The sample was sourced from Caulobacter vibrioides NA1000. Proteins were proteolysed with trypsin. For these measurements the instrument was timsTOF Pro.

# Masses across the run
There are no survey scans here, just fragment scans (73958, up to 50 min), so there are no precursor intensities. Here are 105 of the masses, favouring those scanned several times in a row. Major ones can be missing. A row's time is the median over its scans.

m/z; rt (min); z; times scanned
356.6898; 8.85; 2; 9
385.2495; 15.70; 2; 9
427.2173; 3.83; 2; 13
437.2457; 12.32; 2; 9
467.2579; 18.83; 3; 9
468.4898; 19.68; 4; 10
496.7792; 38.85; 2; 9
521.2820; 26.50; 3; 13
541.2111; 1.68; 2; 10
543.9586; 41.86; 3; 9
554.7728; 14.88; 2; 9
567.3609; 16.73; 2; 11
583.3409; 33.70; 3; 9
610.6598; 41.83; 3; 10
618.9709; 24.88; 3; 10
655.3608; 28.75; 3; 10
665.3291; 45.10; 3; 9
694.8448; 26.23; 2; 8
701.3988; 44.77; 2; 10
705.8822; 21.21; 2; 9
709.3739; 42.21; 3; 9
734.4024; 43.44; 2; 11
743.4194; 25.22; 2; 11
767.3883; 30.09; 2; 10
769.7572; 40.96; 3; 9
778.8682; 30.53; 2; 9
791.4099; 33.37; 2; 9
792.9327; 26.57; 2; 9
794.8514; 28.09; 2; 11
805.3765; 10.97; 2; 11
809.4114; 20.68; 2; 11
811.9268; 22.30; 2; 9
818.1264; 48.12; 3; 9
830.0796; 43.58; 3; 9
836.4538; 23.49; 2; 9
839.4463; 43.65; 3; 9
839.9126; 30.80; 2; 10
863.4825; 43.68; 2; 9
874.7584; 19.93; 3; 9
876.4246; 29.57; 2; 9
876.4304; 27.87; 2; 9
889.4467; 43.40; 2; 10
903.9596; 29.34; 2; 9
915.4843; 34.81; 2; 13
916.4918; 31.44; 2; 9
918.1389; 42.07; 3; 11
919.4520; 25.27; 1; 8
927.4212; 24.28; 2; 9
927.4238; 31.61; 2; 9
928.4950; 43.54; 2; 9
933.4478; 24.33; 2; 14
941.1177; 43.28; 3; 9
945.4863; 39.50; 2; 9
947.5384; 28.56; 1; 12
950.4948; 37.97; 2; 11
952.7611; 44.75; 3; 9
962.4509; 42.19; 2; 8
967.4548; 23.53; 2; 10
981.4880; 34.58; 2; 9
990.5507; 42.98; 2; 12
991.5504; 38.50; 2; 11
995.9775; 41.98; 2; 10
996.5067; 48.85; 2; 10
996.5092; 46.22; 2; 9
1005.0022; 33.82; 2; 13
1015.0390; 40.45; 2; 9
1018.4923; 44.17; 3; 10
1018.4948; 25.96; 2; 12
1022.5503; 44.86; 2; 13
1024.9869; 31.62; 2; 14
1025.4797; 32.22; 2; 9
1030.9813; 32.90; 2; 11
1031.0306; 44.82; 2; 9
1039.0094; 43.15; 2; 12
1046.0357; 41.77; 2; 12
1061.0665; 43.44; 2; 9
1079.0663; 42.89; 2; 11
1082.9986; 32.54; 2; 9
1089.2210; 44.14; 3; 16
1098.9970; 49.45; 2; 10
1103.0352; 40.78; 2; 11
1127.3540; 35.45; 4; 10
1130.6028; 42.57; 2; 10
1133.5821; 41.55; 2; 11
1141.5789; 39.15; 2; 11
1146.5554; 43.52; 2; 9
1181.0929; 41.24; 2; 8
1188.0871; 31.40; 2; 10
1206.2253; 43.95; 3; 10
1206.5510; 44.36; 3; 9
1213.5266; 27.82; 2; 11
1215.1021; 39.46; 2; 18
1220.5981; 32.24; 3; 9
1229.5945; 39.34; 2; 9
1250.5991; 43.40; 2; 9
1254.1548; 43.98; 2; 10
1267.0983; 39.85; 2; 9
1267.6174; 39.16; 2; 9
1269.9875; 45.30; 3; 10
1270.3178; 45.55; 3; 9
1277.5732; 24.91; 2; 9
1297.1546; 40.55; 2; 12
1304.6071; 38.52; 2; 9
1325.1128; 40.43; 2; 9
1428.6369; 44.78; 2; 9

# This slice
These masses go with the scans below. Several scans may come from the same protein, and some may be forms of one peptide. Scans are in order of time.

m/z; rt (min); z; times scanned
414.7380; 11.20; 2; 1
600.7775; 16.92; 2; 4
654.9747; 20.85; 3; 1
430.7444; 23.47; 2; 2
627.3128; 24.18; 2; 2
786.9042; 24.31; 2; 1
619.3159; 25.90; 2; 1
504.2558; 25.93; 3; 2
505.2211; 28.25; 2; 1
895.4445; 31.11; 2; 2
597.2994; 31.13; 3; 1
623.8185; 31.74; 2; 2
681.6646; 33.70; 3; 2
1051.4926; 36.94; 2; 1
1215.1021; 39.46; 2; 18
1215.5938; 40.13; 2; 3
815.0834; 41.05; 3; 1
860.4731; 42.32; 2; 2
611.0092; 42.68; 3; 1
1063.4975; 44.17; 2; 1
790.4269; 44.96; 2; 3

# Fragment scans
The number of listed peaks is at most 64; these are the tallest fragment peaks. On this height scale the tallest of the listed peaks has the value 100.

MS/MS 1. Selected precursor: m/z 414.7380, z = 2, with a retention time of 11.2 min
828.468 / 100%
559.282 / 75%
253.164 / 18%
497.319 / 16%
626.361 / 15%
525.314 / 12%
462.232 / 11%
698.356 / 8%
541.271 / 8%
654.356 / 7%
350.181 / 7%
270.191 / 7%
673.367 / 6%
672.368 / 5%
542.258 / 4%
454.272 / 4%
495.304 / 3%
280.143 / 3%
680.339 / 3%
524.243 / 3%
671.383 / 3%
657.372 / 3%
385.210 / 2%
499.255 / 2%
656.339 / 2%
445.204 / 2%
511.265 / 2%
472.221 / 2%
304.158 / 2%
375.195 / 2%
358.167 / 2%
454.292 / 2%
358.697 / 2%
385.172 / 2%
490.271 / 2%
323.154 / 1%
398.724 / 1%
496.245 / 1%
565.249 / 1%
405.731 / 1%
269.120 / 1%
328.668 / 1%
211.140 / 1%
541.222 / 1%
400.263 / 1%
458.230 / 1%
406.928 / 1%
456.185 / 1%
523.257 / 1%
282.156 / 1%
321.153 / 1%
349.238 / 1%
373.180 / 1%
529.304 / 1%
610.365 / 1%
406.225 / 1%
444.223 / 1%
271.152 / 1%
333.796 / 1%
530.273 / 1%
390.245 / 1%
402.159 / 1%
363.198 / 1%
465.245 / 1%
Interpreted peaks: 304.158 y2 +ER; 375.195 y3 +A; 462.232 y4 +S; 559.282 y5 +P; 280.143 y5^2; 270.191 b2 +LR; 454.272 b4 +PS; 525.314 b5 +A; 654.356 b6 +E; 358.167 y3-NH3; 444.223 y4-H2O; 445.204 y4-NH3; 541.271 y5-H2O; 542.258 y5-NH3; 698.356 y6-NH3; 253.164 b2-NH3; 349.238 b3-H2O; 497.319 a5; 626.361 a6; 405.731 p-H2O^2; 406.225 p-NH3^2; 828.468 p; 385.172 int PSAE
Putative peptide: LRPSAER
P(correct): 98%
Other possibilities: none found
From: Queuine tRNA-ribosyltransferase (tgt, Q9A7Y1)

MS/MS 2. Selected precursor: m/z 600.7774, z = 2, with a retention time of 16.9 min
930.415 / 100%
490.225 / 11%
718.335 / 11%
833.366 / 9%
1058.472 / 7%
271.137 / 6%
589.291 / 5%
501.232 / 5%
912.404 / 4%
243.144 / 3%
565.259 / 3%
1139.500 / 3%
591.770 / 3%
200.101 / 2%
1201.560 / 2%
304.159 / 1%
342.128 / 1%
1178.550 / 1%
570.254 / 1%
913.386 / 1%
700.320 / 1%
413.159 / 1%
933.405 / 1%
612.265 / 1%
Interpreted peaks: 304.159 y2 +ER; 490.225 y4 +GE; 589.291 y5 +V; 718.335 y6 +E; 833.366 y7 +D; 930.415 y8 +P; 501.232 y9^2 +A; 1058.472 y10 +G; 565.259 y11^2 +A; 200.101 b3 +AAG; 271.137 b4 +A; 612.265 b7 +PDE; 700.320 y6-H2O; 912.404 y8-H2O; 913.386 y8-NH3; 243.144 a4; 591.770 p-H2O^2; 342.128 int PDE
Putative peptide: AAGAPDEVGEER
P(correct): 99%
Other possibilities: none found
From: Aminopeptidase N (pepN, P37893)

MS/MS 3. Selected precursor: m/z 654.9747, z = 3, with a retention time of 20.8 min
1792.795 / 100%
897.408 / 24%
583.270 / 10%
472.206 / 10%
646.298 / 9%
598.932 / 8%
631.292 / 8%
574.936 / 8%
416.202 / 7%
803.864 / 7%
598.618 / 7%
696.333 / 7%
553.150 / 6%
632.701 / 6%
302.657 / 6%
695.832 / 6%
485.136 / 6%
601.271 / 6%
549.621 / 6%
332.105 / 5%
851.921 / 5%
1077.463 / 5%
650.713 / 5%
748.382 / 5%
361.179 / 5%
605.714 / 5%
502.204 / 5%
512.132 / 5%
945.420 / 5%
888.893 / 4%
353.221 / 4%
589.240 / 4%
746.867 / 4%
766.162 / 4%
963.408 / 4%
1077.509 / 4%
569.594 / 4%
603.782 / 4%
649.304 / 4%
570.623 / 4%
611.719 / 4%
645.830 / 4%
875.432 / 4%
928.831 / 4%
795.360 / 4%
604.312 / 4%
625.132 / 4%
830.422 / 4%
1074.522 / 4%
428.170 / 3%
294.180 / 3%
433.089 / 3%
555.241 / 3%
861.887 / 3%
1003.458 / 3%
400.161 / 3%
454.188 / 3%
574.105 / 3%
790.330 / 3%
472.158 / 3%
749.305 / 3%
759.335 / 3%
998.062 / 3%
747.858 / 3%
Interpreted peaks: nothing assigned
Putative peptide: none found

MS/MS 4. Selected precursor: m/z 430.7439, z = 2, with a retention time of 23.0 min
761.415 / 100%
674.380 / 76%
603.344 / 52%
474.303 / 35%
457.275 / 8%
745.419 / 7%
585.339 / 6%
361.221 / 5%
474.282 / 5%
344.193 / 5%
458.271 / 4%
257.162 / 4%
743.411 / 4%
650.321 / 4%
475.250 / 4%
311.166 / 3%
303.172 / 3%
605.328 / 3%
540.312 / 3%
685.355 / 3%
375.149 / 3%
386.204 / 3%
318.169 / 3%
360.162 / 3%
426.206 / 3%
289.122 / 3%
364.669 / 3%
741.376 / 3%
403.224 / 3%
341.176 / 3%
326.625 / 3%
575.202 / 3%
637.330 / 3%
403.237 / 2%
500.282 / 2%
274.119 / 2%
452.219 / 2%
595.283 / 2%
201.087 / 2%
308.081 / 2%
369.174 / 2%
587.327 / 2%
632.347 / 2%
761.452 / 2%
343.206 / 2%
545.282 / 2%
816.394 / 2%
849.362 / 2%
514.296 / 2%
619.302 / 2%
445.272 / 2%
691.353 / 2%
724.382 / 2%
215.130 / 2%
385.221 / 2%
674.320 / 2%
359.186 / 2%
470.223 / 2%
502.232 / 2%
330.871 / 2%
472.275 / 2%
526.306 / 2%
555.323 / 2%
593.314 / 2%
Interpreted peaks: 361.221 y3 +SVR; 474.303 y4 +L; 603.344 y5 +E; 674.380 y6 +A; 761.415 y7 +S; 257.162 y2-NH3; 343.206 y3-H2O; 344.193 y3-NH3; 457.275 y4-NH3; 585.339 y5-H2O; 743.411 y7-H2O; 369.174 b4-H2O; 201.087 int AE
Putative peptide: VSAELSVR
P(correct): 99%
Other possibilities: none found
From: Aminopeptidase N (pepN, P37893)

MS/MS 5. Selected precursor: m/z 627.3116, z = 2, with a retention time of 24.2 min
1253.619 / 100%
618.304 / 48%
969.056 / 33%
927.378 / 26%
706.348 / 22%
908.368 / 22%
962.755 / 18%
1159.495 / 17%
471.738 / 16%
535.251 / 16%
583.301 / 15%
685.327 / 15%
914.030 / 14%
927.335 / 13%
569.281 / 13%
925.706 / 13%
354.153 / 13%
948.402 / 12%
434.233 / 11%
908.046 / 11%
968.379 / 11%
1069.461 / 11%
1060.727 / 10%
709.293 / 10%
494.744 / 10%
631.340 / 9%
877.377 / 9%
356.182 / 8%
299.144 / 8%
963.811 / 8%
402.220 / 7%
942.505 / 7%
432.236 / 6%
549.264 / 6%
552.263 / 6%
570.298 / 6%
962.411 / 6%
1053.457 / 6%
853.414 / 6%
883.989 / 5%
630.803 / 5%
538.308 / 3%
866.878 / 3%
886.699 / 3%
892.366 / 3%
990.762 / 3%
Interpreted peaks: 432.236 y3 +AWR; 706.348 y5 +HH; 853.414 y6 +F; 535.251 y8^2 +ES; 685.327 b6; 552.263 y4-NH3; 618.304 p-H2O^2; 1253.619 p
Putative peptide: ALESFHHAWR
P(correct): 99%
Other possibilities: none found
From: Aminopeptidase N (pepN, P37893)

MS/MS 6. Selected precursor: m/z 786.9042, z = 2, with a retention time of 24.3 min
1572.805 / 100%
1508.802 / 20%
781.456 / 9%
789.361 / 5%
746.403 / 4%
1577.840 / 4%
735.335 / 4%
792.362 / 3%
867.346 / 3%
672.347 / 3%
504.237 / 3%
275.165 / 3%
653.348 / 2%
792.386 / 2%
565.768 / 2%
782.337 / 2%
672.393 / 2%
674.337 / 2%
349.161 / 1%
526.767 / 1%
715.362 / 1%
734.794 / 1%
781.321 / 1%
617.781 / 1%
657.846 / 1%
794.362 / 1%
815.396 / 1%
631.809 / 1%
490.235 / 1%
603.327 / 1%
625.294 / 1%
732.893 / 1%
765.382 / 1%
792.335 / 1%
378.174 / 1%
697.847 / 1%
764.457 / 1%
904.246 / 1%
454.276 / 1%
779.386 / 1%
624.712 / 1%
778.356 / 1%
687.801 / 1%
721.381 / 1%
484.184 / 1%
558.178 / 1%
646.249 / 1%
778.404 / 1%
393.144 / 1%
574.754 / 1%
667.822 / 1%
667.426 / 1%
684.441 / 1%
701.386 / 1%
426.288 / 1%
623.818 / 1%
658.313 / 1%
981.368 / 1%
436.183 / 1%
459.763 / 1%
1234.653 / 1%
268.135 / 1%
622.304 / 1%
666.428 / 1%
Interpreted peaks: 792.362 y8; 454.276 b4; 666.428 b6 +IV; 781.456 b7 +D; 778.404 p-NH3^2; 1572.805 p
Putative peptide: RPTVIVDPTM[Oxidation]GDAGK
P(correct): 60%
Other possibilities: another sequence or form (40%)
From: pyridoxal kinase (CCNA_00256, A0A0H3C5I0), if the peptide is right

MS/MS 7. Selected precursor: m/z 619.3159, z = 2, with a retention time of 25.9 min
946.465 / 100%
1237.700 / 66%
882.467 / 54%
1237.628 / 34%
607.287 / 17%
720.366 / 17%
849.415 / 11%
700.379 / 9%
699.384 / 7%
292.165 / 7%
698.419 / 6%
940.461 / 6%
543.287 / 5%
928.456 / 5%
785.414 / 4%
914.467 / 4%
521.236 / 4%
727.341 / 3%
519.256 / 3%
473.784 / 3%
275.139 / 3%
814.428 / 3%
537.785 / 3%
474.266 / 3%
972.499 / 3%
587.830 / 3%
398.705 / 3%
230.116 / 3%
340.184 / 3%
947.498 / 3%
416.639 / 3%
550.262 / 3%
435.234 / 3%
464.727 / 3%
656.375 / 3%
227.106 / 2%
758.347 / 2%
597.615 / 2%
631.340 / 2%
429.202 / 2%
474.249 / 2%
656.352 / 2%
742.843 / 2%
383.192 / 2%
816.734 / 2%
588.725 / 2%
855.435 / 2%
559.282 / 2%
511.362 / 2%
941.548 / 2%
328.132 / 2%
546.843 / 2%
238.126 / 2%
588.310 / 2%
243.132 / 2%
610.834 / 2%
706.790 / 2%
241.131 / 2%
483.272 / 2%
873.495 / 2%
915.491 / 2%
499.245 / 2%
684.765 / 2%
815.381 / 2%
Interpreted peaks: 435.234 y3 +LM[Oxidation]R; 550.262 y4 +D; 607.287 y5 +G; 720.366 y6 +L; 849.415 y7 +E; 946.465 y8 +P; 537.785 y9^2 +K; 292.165 b2 +YK; 631.340 b5 +PEL; 543.287 y5-CH4SO; 656.375 y6-CH4SO; 785.414 y7-CH4SO; 882.467 y8-CH4SO; 928.456 y8-H2O; 464.727 y8-H2O^2; 275.139 b2-NH3; 1237.628 p; 340.184 int PEL
Putative peptide: YKPELGDLM[Oxidation]R
P(correct): 99%
Other possibilities: none found
From: Aminopeptidase N (pepN, P37893)

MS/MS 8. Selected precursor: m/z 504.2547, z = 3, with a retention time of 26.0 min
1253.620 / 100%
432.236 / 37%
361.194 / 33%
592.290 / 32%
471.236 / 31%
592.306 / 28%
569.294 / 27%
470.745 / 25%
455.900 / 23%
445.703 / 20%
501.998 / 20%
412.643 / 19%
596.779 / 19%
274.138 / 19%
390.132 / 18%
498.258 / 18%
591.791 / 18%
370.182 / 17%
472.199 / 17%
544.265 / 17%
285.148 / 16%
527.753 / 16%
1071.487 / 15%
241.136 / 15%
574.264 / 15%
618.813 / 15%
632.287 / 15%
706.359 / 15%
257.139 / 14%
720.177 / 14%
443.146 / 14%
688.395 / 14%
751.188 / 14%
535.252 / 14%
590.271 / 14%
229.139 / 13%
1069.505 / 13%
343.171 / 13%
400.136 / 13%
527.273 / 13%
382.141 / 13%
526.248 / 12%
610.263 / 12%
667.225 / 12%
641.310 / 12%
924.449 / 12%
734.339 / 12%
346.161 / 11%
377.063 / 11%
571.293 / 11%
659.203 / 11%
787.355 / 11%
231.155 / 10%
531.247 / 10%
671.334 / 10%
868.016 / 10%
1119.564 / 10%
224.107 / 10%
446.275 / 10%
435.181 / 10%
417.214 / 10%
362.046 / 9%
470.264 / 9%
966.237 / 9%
Against scan 5, this peptide measures about 257.13 Da heavier. Shared peaks include scan 5's y3, y5 and y8^2.
Interpreted peaks: 361.194 y2 +WR; 432.236 y3 +A; 569.294 y4 +H; 285.148 y4^2; 706.359 y5 +H; 1069.505 y8 +ESF; 535.252 y8^2; 591.791 y9^2 +L; 1253.620 y10 +A; 526.248 y8-H2O^2; 641.310 b6-NH3; 924.449 b8-H2O; 498.258 p-H2O^3; 346.161 int HHA
Putative peptide: EKALESFHHAWR
P(correct): 99%
Other possibilities: none found
From: Aminopeptidase N (pepN, P37893)

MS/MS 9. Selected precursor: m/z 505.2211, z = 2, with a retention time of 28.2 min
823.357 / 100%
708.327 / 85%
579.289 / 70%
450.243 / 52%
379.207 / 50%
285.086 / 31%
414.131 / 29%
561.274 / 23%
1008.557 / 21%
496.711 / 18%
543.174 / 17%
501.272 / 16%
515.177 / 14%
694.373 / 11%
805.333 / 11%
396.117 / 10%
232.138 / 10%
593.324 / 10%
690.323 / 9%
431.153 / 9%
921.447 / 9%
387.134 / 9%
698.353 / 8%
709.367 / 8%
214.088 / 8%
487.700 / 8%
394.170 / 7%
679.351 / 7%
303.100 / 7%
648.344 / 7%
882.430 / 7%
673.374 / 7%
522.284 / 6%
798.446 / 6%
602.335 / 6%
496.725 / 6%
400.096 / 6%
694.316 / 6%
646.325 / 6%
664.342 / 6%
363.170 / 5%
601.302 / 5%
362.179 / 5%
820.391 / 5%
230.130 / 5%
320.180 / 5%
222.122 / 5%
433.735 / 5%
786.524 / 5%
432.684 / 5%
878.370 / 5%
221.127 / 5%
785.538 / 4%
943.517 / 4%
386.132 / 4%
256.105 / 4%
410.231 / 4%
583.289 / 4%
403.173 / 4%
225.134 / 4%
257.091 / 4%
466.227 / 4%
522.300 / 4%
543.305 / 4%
Interpreted peaks: 232.138 y2 +GR; 379.207 y3 +F; 450.243 y4 +A; 579.289 y5 +E; 708.327 y6 +E; 823.357 y7 +D; 431.153 b3 +WDE; 362.179 y3-NH3; 561.274 y5-H2O; 690.323 y6-H2O; 805.333 y7-H2O; 403.173 y7-H2O^2; 496.711 p-NH3^2
Putative peptide: WDEEAFGR
P(correct): 99%
Other possibilities: none found
From: Aminopeptidase N (pepN, P37893)

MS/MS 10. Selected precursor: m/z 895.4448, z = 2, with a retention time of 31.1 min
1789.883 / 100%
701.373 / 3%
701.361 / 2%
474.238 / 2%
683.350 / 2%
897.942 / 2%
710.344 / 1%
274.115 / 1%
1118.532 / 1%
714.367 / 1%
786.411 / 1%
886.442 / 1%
Interpreted peaks: 474.238 y4; 701.373 y6 +AR; 714.367 y13^2; 786.411 b8; 683.350 y6-H2O; 274.115 b3-H2O; 886.442 p-H2O^2; 1789.883 p
Putative peptide: GFSAPVNLSTDARPSDR
P(correct): 90%
Other possibilities: none found
From: Aminopeptidase N (pepN, P37893)

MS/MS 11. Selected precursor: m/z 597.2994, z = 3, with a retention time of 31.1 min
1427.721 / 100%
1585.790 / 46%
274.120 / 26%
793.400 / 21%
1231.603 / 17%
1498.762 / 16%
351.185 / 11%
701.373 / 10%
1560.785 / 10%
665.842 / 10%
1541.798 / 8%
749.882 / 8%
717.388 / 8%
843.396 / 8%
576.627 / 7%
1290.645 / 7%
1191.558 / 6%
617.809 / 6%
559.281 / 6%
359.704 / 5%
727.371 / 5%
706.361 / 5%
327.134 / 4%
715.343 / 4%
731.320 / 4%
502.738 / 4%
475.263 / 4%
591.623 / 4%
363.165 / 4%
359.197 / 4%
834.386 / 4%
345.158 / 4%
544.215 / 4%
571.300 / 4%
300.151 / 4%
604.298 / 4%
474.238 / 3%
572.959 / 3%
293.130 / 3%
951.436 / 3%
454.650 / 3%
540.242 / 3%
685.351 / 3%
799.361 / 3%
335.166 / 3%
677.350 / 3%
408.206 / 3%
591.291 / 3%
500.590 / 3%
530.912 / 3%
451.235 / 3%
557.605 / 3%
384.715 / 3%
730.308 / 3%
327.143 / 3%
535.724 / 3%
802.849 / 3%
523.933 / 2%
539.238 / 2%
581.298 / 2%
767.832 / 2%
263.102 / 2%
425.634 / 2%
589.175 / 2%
Interpreted peaks: 474.238 y4; 701.373 y6 +AR; 351.185 y6^2; 502.738 y9^2 +STD; 1231.603 y11 +NL; 665.842 y12^2 +V; 1427.721 y13 +P; 1498.762 y14 +A; 749.882 y14^2; 1585.790 y15 +S; 793.400 y15^2; 363.165 b4; 559.281 b6 +PV; 799.361 y7-NH3; 274.120 b3-H2O; 345.158 b4-H2O; 591.291 p-H2O^3; 591.623 p-NH3^3
Putative peptide: GFSAPVNLSTDARPSDR
P(correct): 99%
Other possibilities: none found
From: Aminopeptidase N (pepN, P37893)

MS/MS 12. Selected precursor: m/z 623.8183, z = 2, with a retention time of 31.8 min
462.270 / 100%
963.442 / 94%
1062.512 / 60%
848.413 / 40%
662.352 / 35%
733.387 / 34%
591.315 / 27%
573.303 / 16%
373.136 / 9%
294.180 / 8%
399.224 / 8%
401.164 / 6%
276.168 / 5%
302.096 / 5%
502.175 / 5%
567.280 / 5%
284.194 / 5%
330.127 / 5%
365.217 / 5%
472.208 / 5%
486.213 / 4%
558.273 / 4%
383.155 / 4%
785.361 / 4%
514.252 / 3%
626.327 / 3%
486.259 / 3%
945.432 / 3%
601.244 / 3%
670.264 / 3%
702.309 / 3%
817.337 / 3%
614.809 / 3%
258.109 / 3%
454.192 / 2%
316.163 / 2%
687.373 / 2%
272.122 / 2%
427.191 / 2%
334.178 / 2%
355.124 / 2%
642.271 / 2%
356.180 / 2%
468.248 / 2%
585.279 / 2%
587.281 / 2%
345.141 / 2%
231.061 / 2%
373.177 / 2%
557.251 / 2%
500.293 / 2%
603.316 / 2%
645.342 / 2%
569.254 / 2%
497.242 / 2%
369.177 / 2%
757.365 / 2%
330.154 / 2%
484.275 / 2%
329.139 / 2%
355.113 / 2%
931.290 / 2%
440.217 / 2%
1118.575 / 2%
Interpreted peaks: 294.180 y2 +FK; 365.217 y3 +A; 462.270 y4 +P; 591.315 y5 +E; 662.352 y6 +A; 733.387 y7 +A; 848.413 y8 +D; 963.442 y9 +D; 1062.512 y10 +V; 284.194 b3 +ALV; 399.224 b4 +D; 514.252 b5 +D; 585.279 b6 +A; 785.361 b8 +AE; 276.168 y2-H2O; 573.303 y5-H2O; 945.432 y9-H2O; 567.280 b6-H2O; 486.259 a5; 614.809 p-H2O^2; 231.061 int DD; 258.109 int DAA; 272.122 int AAE; 302.096 int DDA; 316.163 int PAF; 330.127 int VDD; 369.177 int AAEP; 373.136 int DDAA; 401.164 int VDDA
Putative peptide: ALVDDAAEPAFK
P(correct): 99%
Other possibilities: none found
From: Aminopeptidase N (pepN, P37893)

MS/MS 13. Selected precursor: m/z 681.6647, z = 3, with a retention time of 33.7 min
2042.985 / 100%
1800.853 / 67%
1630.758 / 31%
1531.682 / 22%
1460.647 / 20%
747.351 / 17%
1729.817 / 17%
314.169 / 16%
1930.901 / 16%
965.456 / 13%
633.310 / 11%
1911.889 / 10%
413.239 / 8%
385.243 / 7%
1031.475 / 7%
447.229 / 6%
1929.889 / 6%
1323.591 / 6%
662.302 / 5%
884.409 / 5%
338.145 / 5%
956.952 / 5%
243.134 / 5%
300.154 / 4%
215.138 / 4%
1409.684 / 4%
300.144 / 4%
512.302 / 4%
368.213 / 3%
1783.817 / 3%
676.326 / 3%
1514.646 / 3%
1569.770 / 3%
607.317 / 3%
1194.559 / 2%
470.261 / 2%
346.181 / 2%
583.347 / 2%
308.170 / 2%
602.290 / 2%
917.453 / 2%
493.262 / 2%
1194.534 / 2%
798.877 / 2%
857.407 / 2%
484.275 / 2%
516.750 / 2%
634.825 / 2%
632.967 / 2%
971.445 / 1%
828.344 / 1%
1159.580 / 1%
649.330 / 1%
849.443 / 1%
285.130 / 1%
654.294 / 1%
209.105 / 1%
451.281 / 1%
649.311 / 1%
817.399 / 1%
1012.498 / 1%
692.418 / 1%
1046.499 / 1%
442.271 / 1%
Interpreted peaks: 346.181 y3 +GNR; 447.229 y4 +T; 633.310 y5 +W; 747.351 y6 +N; 884.409 y7 +H; 1031.475 y8 +F; 1194.534 y9 +Y; 1323.591 y10 +E; 662.302 y10^2; 1460.647 y11 +H; 1531.682 y12 +A; 1630.758 y13 +V; 1729.817 y14 +V; 1800.853 y15 +A; 1929.889 y16 +E; 965.456 y16^2; 243.134 b2 +IE; 314.169 b3 +A; 413.239 b4 +V; 512.302 b5 +V; 583.347 b6 +A; 849.443 b8 +HE; 1012.498 b9 +Y; 1159.580 b10 +F; 798.877 b13^2 +HNW; 1514.646 y12-NH3; 1783.817 y15-NH3; 1911.889 y16-H2O; 956.952 y16-NH3^2; 215.138 a2; 385.243 a4; 2042.985 p; 209.105 int AH; 300.154 int EAV; 308.170 int VAH; 338.145 int AHE
Putative peptide: IEAVVAHEYFHNWTGNR
P(correct): 99%
Other possibilities: none found
From: Aminopeptidase N (pepN, P37893)

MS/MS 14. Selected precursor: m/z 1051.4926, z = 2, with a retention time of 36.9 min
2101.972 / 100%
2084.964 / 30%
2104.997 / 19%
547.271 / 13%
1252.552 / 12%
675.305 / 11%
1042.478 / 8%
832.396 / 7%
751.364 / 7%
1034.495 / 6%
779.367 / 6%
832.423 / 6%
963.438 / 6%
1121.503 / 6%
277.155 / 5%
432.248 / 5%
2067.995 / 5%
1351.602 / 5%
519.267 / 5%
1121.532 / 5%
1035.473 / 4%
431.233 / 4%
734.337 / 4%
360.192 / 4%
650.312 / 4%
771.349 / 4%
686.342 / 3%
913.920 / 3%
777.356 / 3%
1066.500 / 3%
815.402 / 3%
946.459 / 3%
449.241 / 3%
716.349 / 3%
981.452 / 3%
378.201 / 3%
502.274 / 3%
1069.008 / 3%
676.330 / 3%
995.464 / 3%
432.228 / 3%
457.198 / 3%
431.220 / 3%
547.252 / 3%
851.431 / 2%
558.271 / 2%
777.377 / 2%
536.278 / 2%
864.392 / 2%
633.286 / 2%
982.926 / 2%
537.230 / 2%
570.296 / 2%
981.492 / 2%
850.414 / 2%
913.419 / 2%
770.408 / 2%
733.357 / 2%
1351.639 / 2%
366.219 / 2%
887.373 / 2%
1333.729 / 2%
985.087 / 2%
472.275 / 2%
Interpreted peaks: nothing assigned
Putative peptide: unknown
Some peaks fit a peptide that may have been co-isolated: IYTASNTVMASWTENGEVK (2+), giving 277.155 b2; 378.201 b3; 432.248 y4; 449.241 b4; 650.312 b6; 751.364 b7

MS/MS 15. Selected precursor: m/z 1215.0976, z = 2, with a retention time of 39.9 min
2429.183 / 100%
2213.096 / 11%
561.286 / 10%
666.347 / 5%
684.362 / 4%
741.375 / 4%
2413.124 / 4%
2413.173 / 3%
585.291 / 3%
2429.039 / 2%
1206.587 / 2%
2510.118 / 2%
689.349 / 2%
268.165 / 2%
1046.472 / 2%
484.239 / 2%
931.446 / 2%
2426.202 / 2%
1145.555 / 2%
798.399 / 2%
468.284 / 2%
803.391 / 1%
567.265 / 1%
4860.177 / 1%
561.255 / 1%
Interpreted peaks: 561.286 y5; 689.349 y7 +GA; 803.391 y8 +N; 931.446 y9 +Q; 1046.472 y10 +D; 1145.555 y11 +V; 2213.096 y22; 484.239 b5; 585.291 b6 +T; 684.362 b7 +V; 741.375 b8 +G; 798.399 b9 +G; 666.347 b7-H2O; 1206.587 p-NH3^2; 2429.183 p; 268.165 int PAV; 468.284 int PAVTV
Putative peptide: SEPAVTVGGPFELVDQNGAPTSEK
P(correct): 99%
Other possibilities: none found
From: SCO1/SenC family protein (CCNA_00249, A0A0H3C446)

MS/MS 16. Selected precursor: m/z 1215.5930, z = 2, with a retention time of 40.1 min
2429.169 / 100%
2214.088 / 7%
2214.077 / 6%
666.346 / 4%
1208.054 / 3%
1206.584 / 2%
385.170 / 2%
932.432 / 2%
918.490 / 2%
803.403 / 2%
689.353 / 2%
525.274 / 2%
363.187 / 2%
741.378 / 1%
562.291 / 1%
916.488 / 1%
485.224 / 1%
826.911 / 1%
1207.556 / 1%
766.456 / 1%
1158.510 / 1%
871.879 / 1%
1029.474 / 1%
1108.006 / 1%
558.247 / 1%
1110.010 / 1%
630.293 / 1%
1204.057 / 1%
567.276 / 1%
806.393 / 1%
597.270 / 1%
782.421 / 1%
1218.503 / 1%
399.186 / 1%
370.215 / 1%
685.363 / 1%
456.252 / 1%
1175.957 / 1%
Relative to scan 15, this peptide measures about 0.99 Da heavier. Shared peaks include scan 15's b8. Shifted by that mass: scan 15's y9 to 932.432, y22 to 2214.088.
Interpreted peaks: 363.187 y3 +SEK; 932.432 y9; 2214.088 y22; 385.170 b4; 741.378 b8; 567.276 b6-H2O; 666.346 b7-H2O; 1206.584 p-H2O^2
Putative peptide: SEPAVTVGGPFELVDQN[Deamidated]GAPTSEK
P(correct): 55%
Other possibilities: SEPAVTVGGPFELVDQ[Deamidated]NGAPTSEK (30%); another sequence or form (15%)
From: SCO1/SenC family protein (CCNA_00249, A0A0H3C446)

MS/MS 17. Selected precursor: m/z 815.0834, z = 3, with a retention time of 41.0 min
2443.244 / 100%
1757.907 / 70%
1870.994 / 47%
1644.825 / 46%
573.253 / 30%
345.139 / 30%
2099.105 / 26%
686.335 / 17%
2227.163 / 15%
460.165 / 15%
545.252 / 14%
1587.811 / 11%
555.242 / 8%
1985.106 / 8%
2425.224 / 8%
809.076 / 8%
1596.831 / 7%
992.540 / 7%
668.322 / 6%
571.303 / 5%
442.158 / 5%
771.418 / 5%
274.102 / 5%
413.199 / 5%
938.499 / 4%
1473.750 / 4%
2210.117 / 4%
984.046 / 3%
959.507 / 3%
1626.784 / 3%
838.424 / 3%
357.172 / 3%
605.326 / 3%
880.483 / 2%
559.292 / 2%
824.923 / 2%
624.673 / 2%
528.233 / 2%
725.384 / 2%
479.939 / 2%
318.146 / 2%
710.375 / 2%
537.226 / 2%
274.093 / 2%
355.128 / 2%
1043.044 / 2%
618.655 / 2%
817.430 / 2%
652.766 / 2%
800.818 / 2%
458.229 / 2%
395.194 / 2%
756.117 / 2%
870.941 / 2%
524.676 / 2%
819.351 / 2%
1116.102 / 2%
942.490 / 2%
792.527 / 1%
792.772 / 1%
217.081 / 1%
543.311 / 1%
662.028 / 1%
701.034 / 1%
Interpreted peaks: 959.507 y8; 605.326 y10^2 +HL; 1473.750 y12 +TY; 1587.811 y13 +N; 1644.825 y14 +G; 1757.907 y15 +L; 1870.994 y16 +I; 992.540 y17^2 +I; 2099.105 y18 +D; 2227.163 y20 +GA; 217.081 b2 +DT; 274.102 b3 +G; 345.139 b4 +A; 460.165 b5 +D; 573.253 b6 +I; 686.335 b7 +I; 870.941 y15-NH3^2; 2210.117 y20-NH3; 442.158 b5-H2O; 555.242 b6-H2O; 668.322 b7-H2O; 838.424 b9-H2O; 545.252 a6; 809.076 p-H2O^3; 2443.244 p
Putative peptide: DTGADIILGNTYHLMLRPSAER
P(correct): 99%
Other possibilities: none found
From: Queuine tRNA-ribosyltransferase (tgt, Q9A7Y1)

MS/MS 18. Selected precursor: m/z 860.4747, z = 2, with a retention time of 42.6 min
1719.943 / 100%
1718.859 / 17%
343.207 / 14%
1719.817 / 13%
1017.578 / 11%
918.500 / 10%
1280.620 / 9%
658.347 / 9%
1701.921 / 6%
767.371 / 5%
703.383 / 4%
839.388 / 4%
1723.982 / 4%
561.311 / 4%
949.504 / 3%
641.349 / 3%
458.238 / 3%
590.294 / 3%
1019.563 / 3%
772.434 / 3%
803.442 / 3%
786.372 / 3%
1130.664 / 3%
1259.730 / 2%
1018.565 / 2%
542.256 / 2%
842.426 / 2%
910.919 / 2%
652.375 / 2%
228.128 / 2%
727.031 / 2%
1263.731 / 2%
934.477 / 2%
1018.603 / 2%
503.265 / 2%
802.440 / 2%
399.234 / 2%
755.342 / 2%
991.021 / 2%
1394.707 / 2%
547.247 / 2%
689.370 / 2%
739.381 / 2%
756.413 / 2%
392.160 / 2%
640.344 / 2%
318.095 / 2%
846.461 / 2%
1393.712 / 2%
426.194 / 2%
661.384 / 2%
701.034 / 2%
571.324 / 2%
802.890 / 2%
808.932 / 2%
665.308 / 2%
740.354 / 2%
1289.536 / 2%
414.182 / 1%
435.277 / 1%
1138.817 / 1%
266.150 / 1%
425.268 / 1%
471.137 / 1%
Interpreted peaks: 343.207 y3 +PAR; 458.238 y4 +D; 571.324 y5 +I; 658.347 y6 +S; 918.500 y8 +FI; 1017.578 y9 +V; 1130.664 y10 +I; 590.294 b5; 703.383 b6 +I; 802.440 b7 +V; 949.504 b8 +F; 689.370 b12^2; 640.344 y6-H2O; 1719.943 p
Putative peptide: AKDFQIVFISIDPAR
P(correct): 99%
Other possibilities: none found
From: SCO1/SenC family protein (CCNA_00249, A0A0H3C446)

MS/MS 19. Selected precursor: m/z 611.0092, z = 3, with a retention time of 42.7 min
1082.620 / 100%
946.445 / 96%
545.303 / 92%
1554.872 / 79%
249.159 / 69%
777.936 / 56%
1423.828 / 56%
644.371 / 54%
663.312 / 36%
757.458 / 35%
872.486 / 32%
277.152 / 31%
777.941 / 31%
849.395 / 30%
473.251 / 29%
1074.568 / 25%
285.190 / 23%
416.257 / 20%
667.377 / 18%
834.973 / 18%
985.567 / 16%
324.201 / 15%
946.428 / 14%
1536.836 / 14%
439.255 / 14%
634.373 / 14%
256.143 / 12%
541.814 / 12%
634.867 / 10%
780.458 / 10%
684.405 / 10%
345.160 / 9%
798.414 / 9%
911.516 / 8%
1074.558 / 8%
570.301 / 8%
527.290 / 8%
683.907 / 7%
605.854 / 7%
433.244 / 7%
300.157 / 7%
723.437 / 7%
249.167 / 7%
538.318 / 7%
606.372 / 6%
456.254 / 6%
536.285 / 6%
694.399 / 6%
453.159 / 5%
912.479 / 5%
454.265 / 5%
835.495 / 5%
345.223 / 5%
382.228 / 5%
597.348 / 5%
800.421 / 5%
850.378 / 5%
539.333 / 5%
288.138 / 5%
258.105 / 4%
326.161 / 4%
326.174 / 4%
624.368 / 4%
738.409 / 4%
Interpreted peaks: 345.223 y3 +VAR; 416.257 y4 +A; 545.303 y5 +E; 644.371 y6 +V; 757.458 y7 +L; 872.486 y8 +D; 985.567 y9 +I; 1082.620 y10 +P; 541.814 y10^2; 605.854 y11^2 +K; 634.373 y12^2 +G; 683.907 y13^2 +V; 1423.828 y14 +G; 1554.872 y15 +M; 777.936 y15^2; 277.152 b2 +YL; 1074.568 b10; 527.290 y5-H2O; 597.348 y11-NH3^2; 1536.836 y15-H2O; 634.867 b12-H2O^2; 249.159 a2; 285.190 int VGK; 288.138 int MGV; 300.157 int VEA; 345.160 int MGVG; 439.255 int PIDL; 454.265 int KPID; 684.405 y13^2 M+1
Putative peptide: YLMGVGKPIDLVEAVAR
P(correct): 99%
Other possibilities: none found
From: Queuine tRNA-ribosyltransferase (tgt, Q9A7Y1)

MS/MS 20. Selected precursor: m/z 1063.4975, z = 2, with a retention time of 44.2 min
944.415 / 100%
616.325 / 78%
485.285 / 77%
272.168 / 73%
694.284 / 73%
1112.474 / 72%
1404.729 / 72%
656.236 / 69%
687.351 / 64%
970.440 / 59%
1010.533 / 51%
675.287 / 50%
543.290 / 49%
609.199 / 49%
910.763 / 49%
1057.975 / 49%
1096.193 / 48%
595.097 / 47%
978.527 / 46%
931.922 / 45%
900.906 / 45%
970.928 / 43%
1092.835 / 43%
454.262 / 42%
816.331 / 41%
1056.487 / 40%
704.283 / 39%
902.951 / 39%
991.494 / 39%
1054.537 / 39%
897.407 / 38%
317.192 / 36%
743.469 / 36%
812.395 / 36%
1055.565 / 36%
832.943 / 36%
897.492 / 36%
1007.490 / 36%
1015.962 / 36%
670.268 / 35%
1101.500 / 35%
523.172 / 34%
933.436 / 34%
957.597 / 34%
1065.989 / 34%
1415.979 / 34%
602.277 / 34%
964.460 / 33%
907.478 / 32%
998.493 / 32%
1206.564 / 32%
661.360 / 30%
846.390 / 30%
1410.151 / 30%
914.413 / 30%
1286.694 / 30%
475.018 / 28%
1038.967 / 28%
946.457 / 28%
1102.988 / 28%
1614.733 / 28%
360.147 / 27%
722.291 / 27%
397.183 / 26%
Interpreted peaks: 272.168 y2 +PR; 485.285 y5 +GGV; 616.325 y6 +M; 687.351 y7 +A; 1404.729 y14; 609.199 b5; 722.291 b6 +I; 1112.474 b10; 704.283 b6-H2O
Putative peptide: NMTDM[Oxidation]IGGLYPMVAMGGVPR
P(correct): 75%
Other possibilities: NM[Oxidation]TDMIGGLYPMVAMGGVPR (10%)
From: Aminopeptidase N (pepN, P37893)

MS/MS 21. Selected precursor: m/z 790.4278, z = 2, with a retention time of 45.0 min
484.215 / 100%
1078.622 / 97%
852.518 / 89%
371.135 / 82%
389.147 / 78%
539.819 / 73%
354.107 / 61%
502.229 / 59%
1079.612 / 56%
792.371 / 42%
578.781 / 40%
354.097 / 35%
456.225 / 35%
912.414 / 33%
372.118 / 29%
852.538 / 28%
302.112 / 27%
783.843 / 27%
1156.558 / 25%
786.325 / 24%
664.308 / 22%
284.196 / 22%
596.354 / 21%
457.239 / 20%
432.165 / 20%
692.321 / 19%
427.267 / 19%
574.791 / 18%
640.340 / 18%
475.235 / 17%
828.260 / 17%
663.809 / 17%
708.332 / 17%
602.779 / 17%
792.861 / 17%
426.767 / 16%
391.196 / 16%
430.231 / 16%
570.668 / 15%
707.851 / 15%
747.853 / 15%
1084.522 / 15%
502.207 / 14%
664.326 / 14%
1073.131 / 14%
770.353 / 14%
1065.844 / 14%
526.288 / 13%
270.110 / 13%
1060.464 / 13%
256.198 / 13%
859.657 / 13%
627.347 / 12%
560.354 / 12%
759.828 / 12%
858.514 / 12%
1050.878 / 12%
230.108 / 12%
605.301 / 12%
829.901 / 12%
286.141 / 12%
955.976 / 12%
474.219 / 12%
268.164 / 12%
Interpreted peaks: 852.538 y8; 426.767 y8^2; 1078.622 y10 +PE; 539.819 y10^2; 596.354 y11^2 +I; 302.112 b2 +WD; 389.147 b3 +S; 502.229 b4 +I; 371.135 b3-H2O; 484.215 b4-H2O
Putative peptide: WDSIPEPPVLSALR
P(correct): 90%
Other possibilities: none found
From: Aminopeptidase N (pepN, P37893)

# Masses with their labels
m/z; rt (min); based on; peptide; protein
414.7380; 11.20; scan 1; LRPSAER; tgt
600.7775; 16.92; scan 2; AAGAPDEVGEER; pepN
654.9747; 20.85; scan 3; unlabelled; -
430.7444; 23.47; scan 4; VSAELSVR; pepN
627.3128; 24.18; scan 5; ALESFHHAWR; pepN
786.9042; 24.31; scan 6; RPTVIVDPTM[Oxidation]GDAGK (uncertain); pyridoxal kinase (A0A0H3C5I0), if the peptide is right
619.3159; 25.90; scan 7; YKPELGDLM[Oxidation]R; pepN
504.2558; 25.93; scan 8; EKALESFHHAWR; pepN
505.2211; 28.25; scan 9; WDEEAFGR; pepN
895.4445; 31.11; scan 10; GFSAPVNLSTDARPSDR; pepN
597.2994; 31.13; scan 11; GFSAPVNLSTDARPSDR; pepN
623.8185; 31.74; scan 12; ALVDDAAEPAFK; pepN
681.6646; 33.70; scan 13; IEAVVAHEYFHNWTGNR; pepN
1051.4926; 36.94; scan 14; unlabelled; -
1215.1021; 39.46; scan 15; SEPAVTVGGPFELVDQNGAPTSEK; SCO1/SenC family protein (A0A0H3C446)
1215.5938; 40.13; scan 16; SEPAVTVGGPFELVDQN[Deamidated]GAPTSEK (site uncertain); SCO1/SenC family protein (A0A0H3C446)
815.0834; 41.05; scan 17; DTGADIILGNTYHLMLRPSAER; tgt
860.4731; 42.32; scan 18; AKDFQIVFISIDPAR; SCO1/SenC family protein (A0A0H3C446)
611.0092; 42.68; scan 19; YLMGVGKPIDLVEAVAR; tgt
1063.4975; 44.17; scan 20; NMTDM[Oxidation]IGGLYPMVAMGGVPR (site uncertain); pepN
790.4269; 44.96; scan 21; WDSIPEPPVLSALR; pepN

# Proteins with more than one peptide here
- Scans 1, 17 and 19: 3 peptides of Queuine tRNA-ribosyltransferase (tgt, Q9A7Y1). These scans cover residues 51-72 and 245-261 of its 371 residues.
- Scans 2, 4, 5, 7, 8, 9, 10, 11, 12, 13, 20 and 21: 11 peptides of Aminopeptidase N (pepN, P37893). These scans cover residues 37-44, 238-245, 293-309, 516-546, 575-586, 594-605, 702-733 and 829-838 of its 863 residues.
- Scans 15, 16 and 18: 2 peptides of SCO1/SenC family protein (CCNA_00249, A0A0H3C446). These scans cover residues 31-54 and 92-106 of its 196 residues.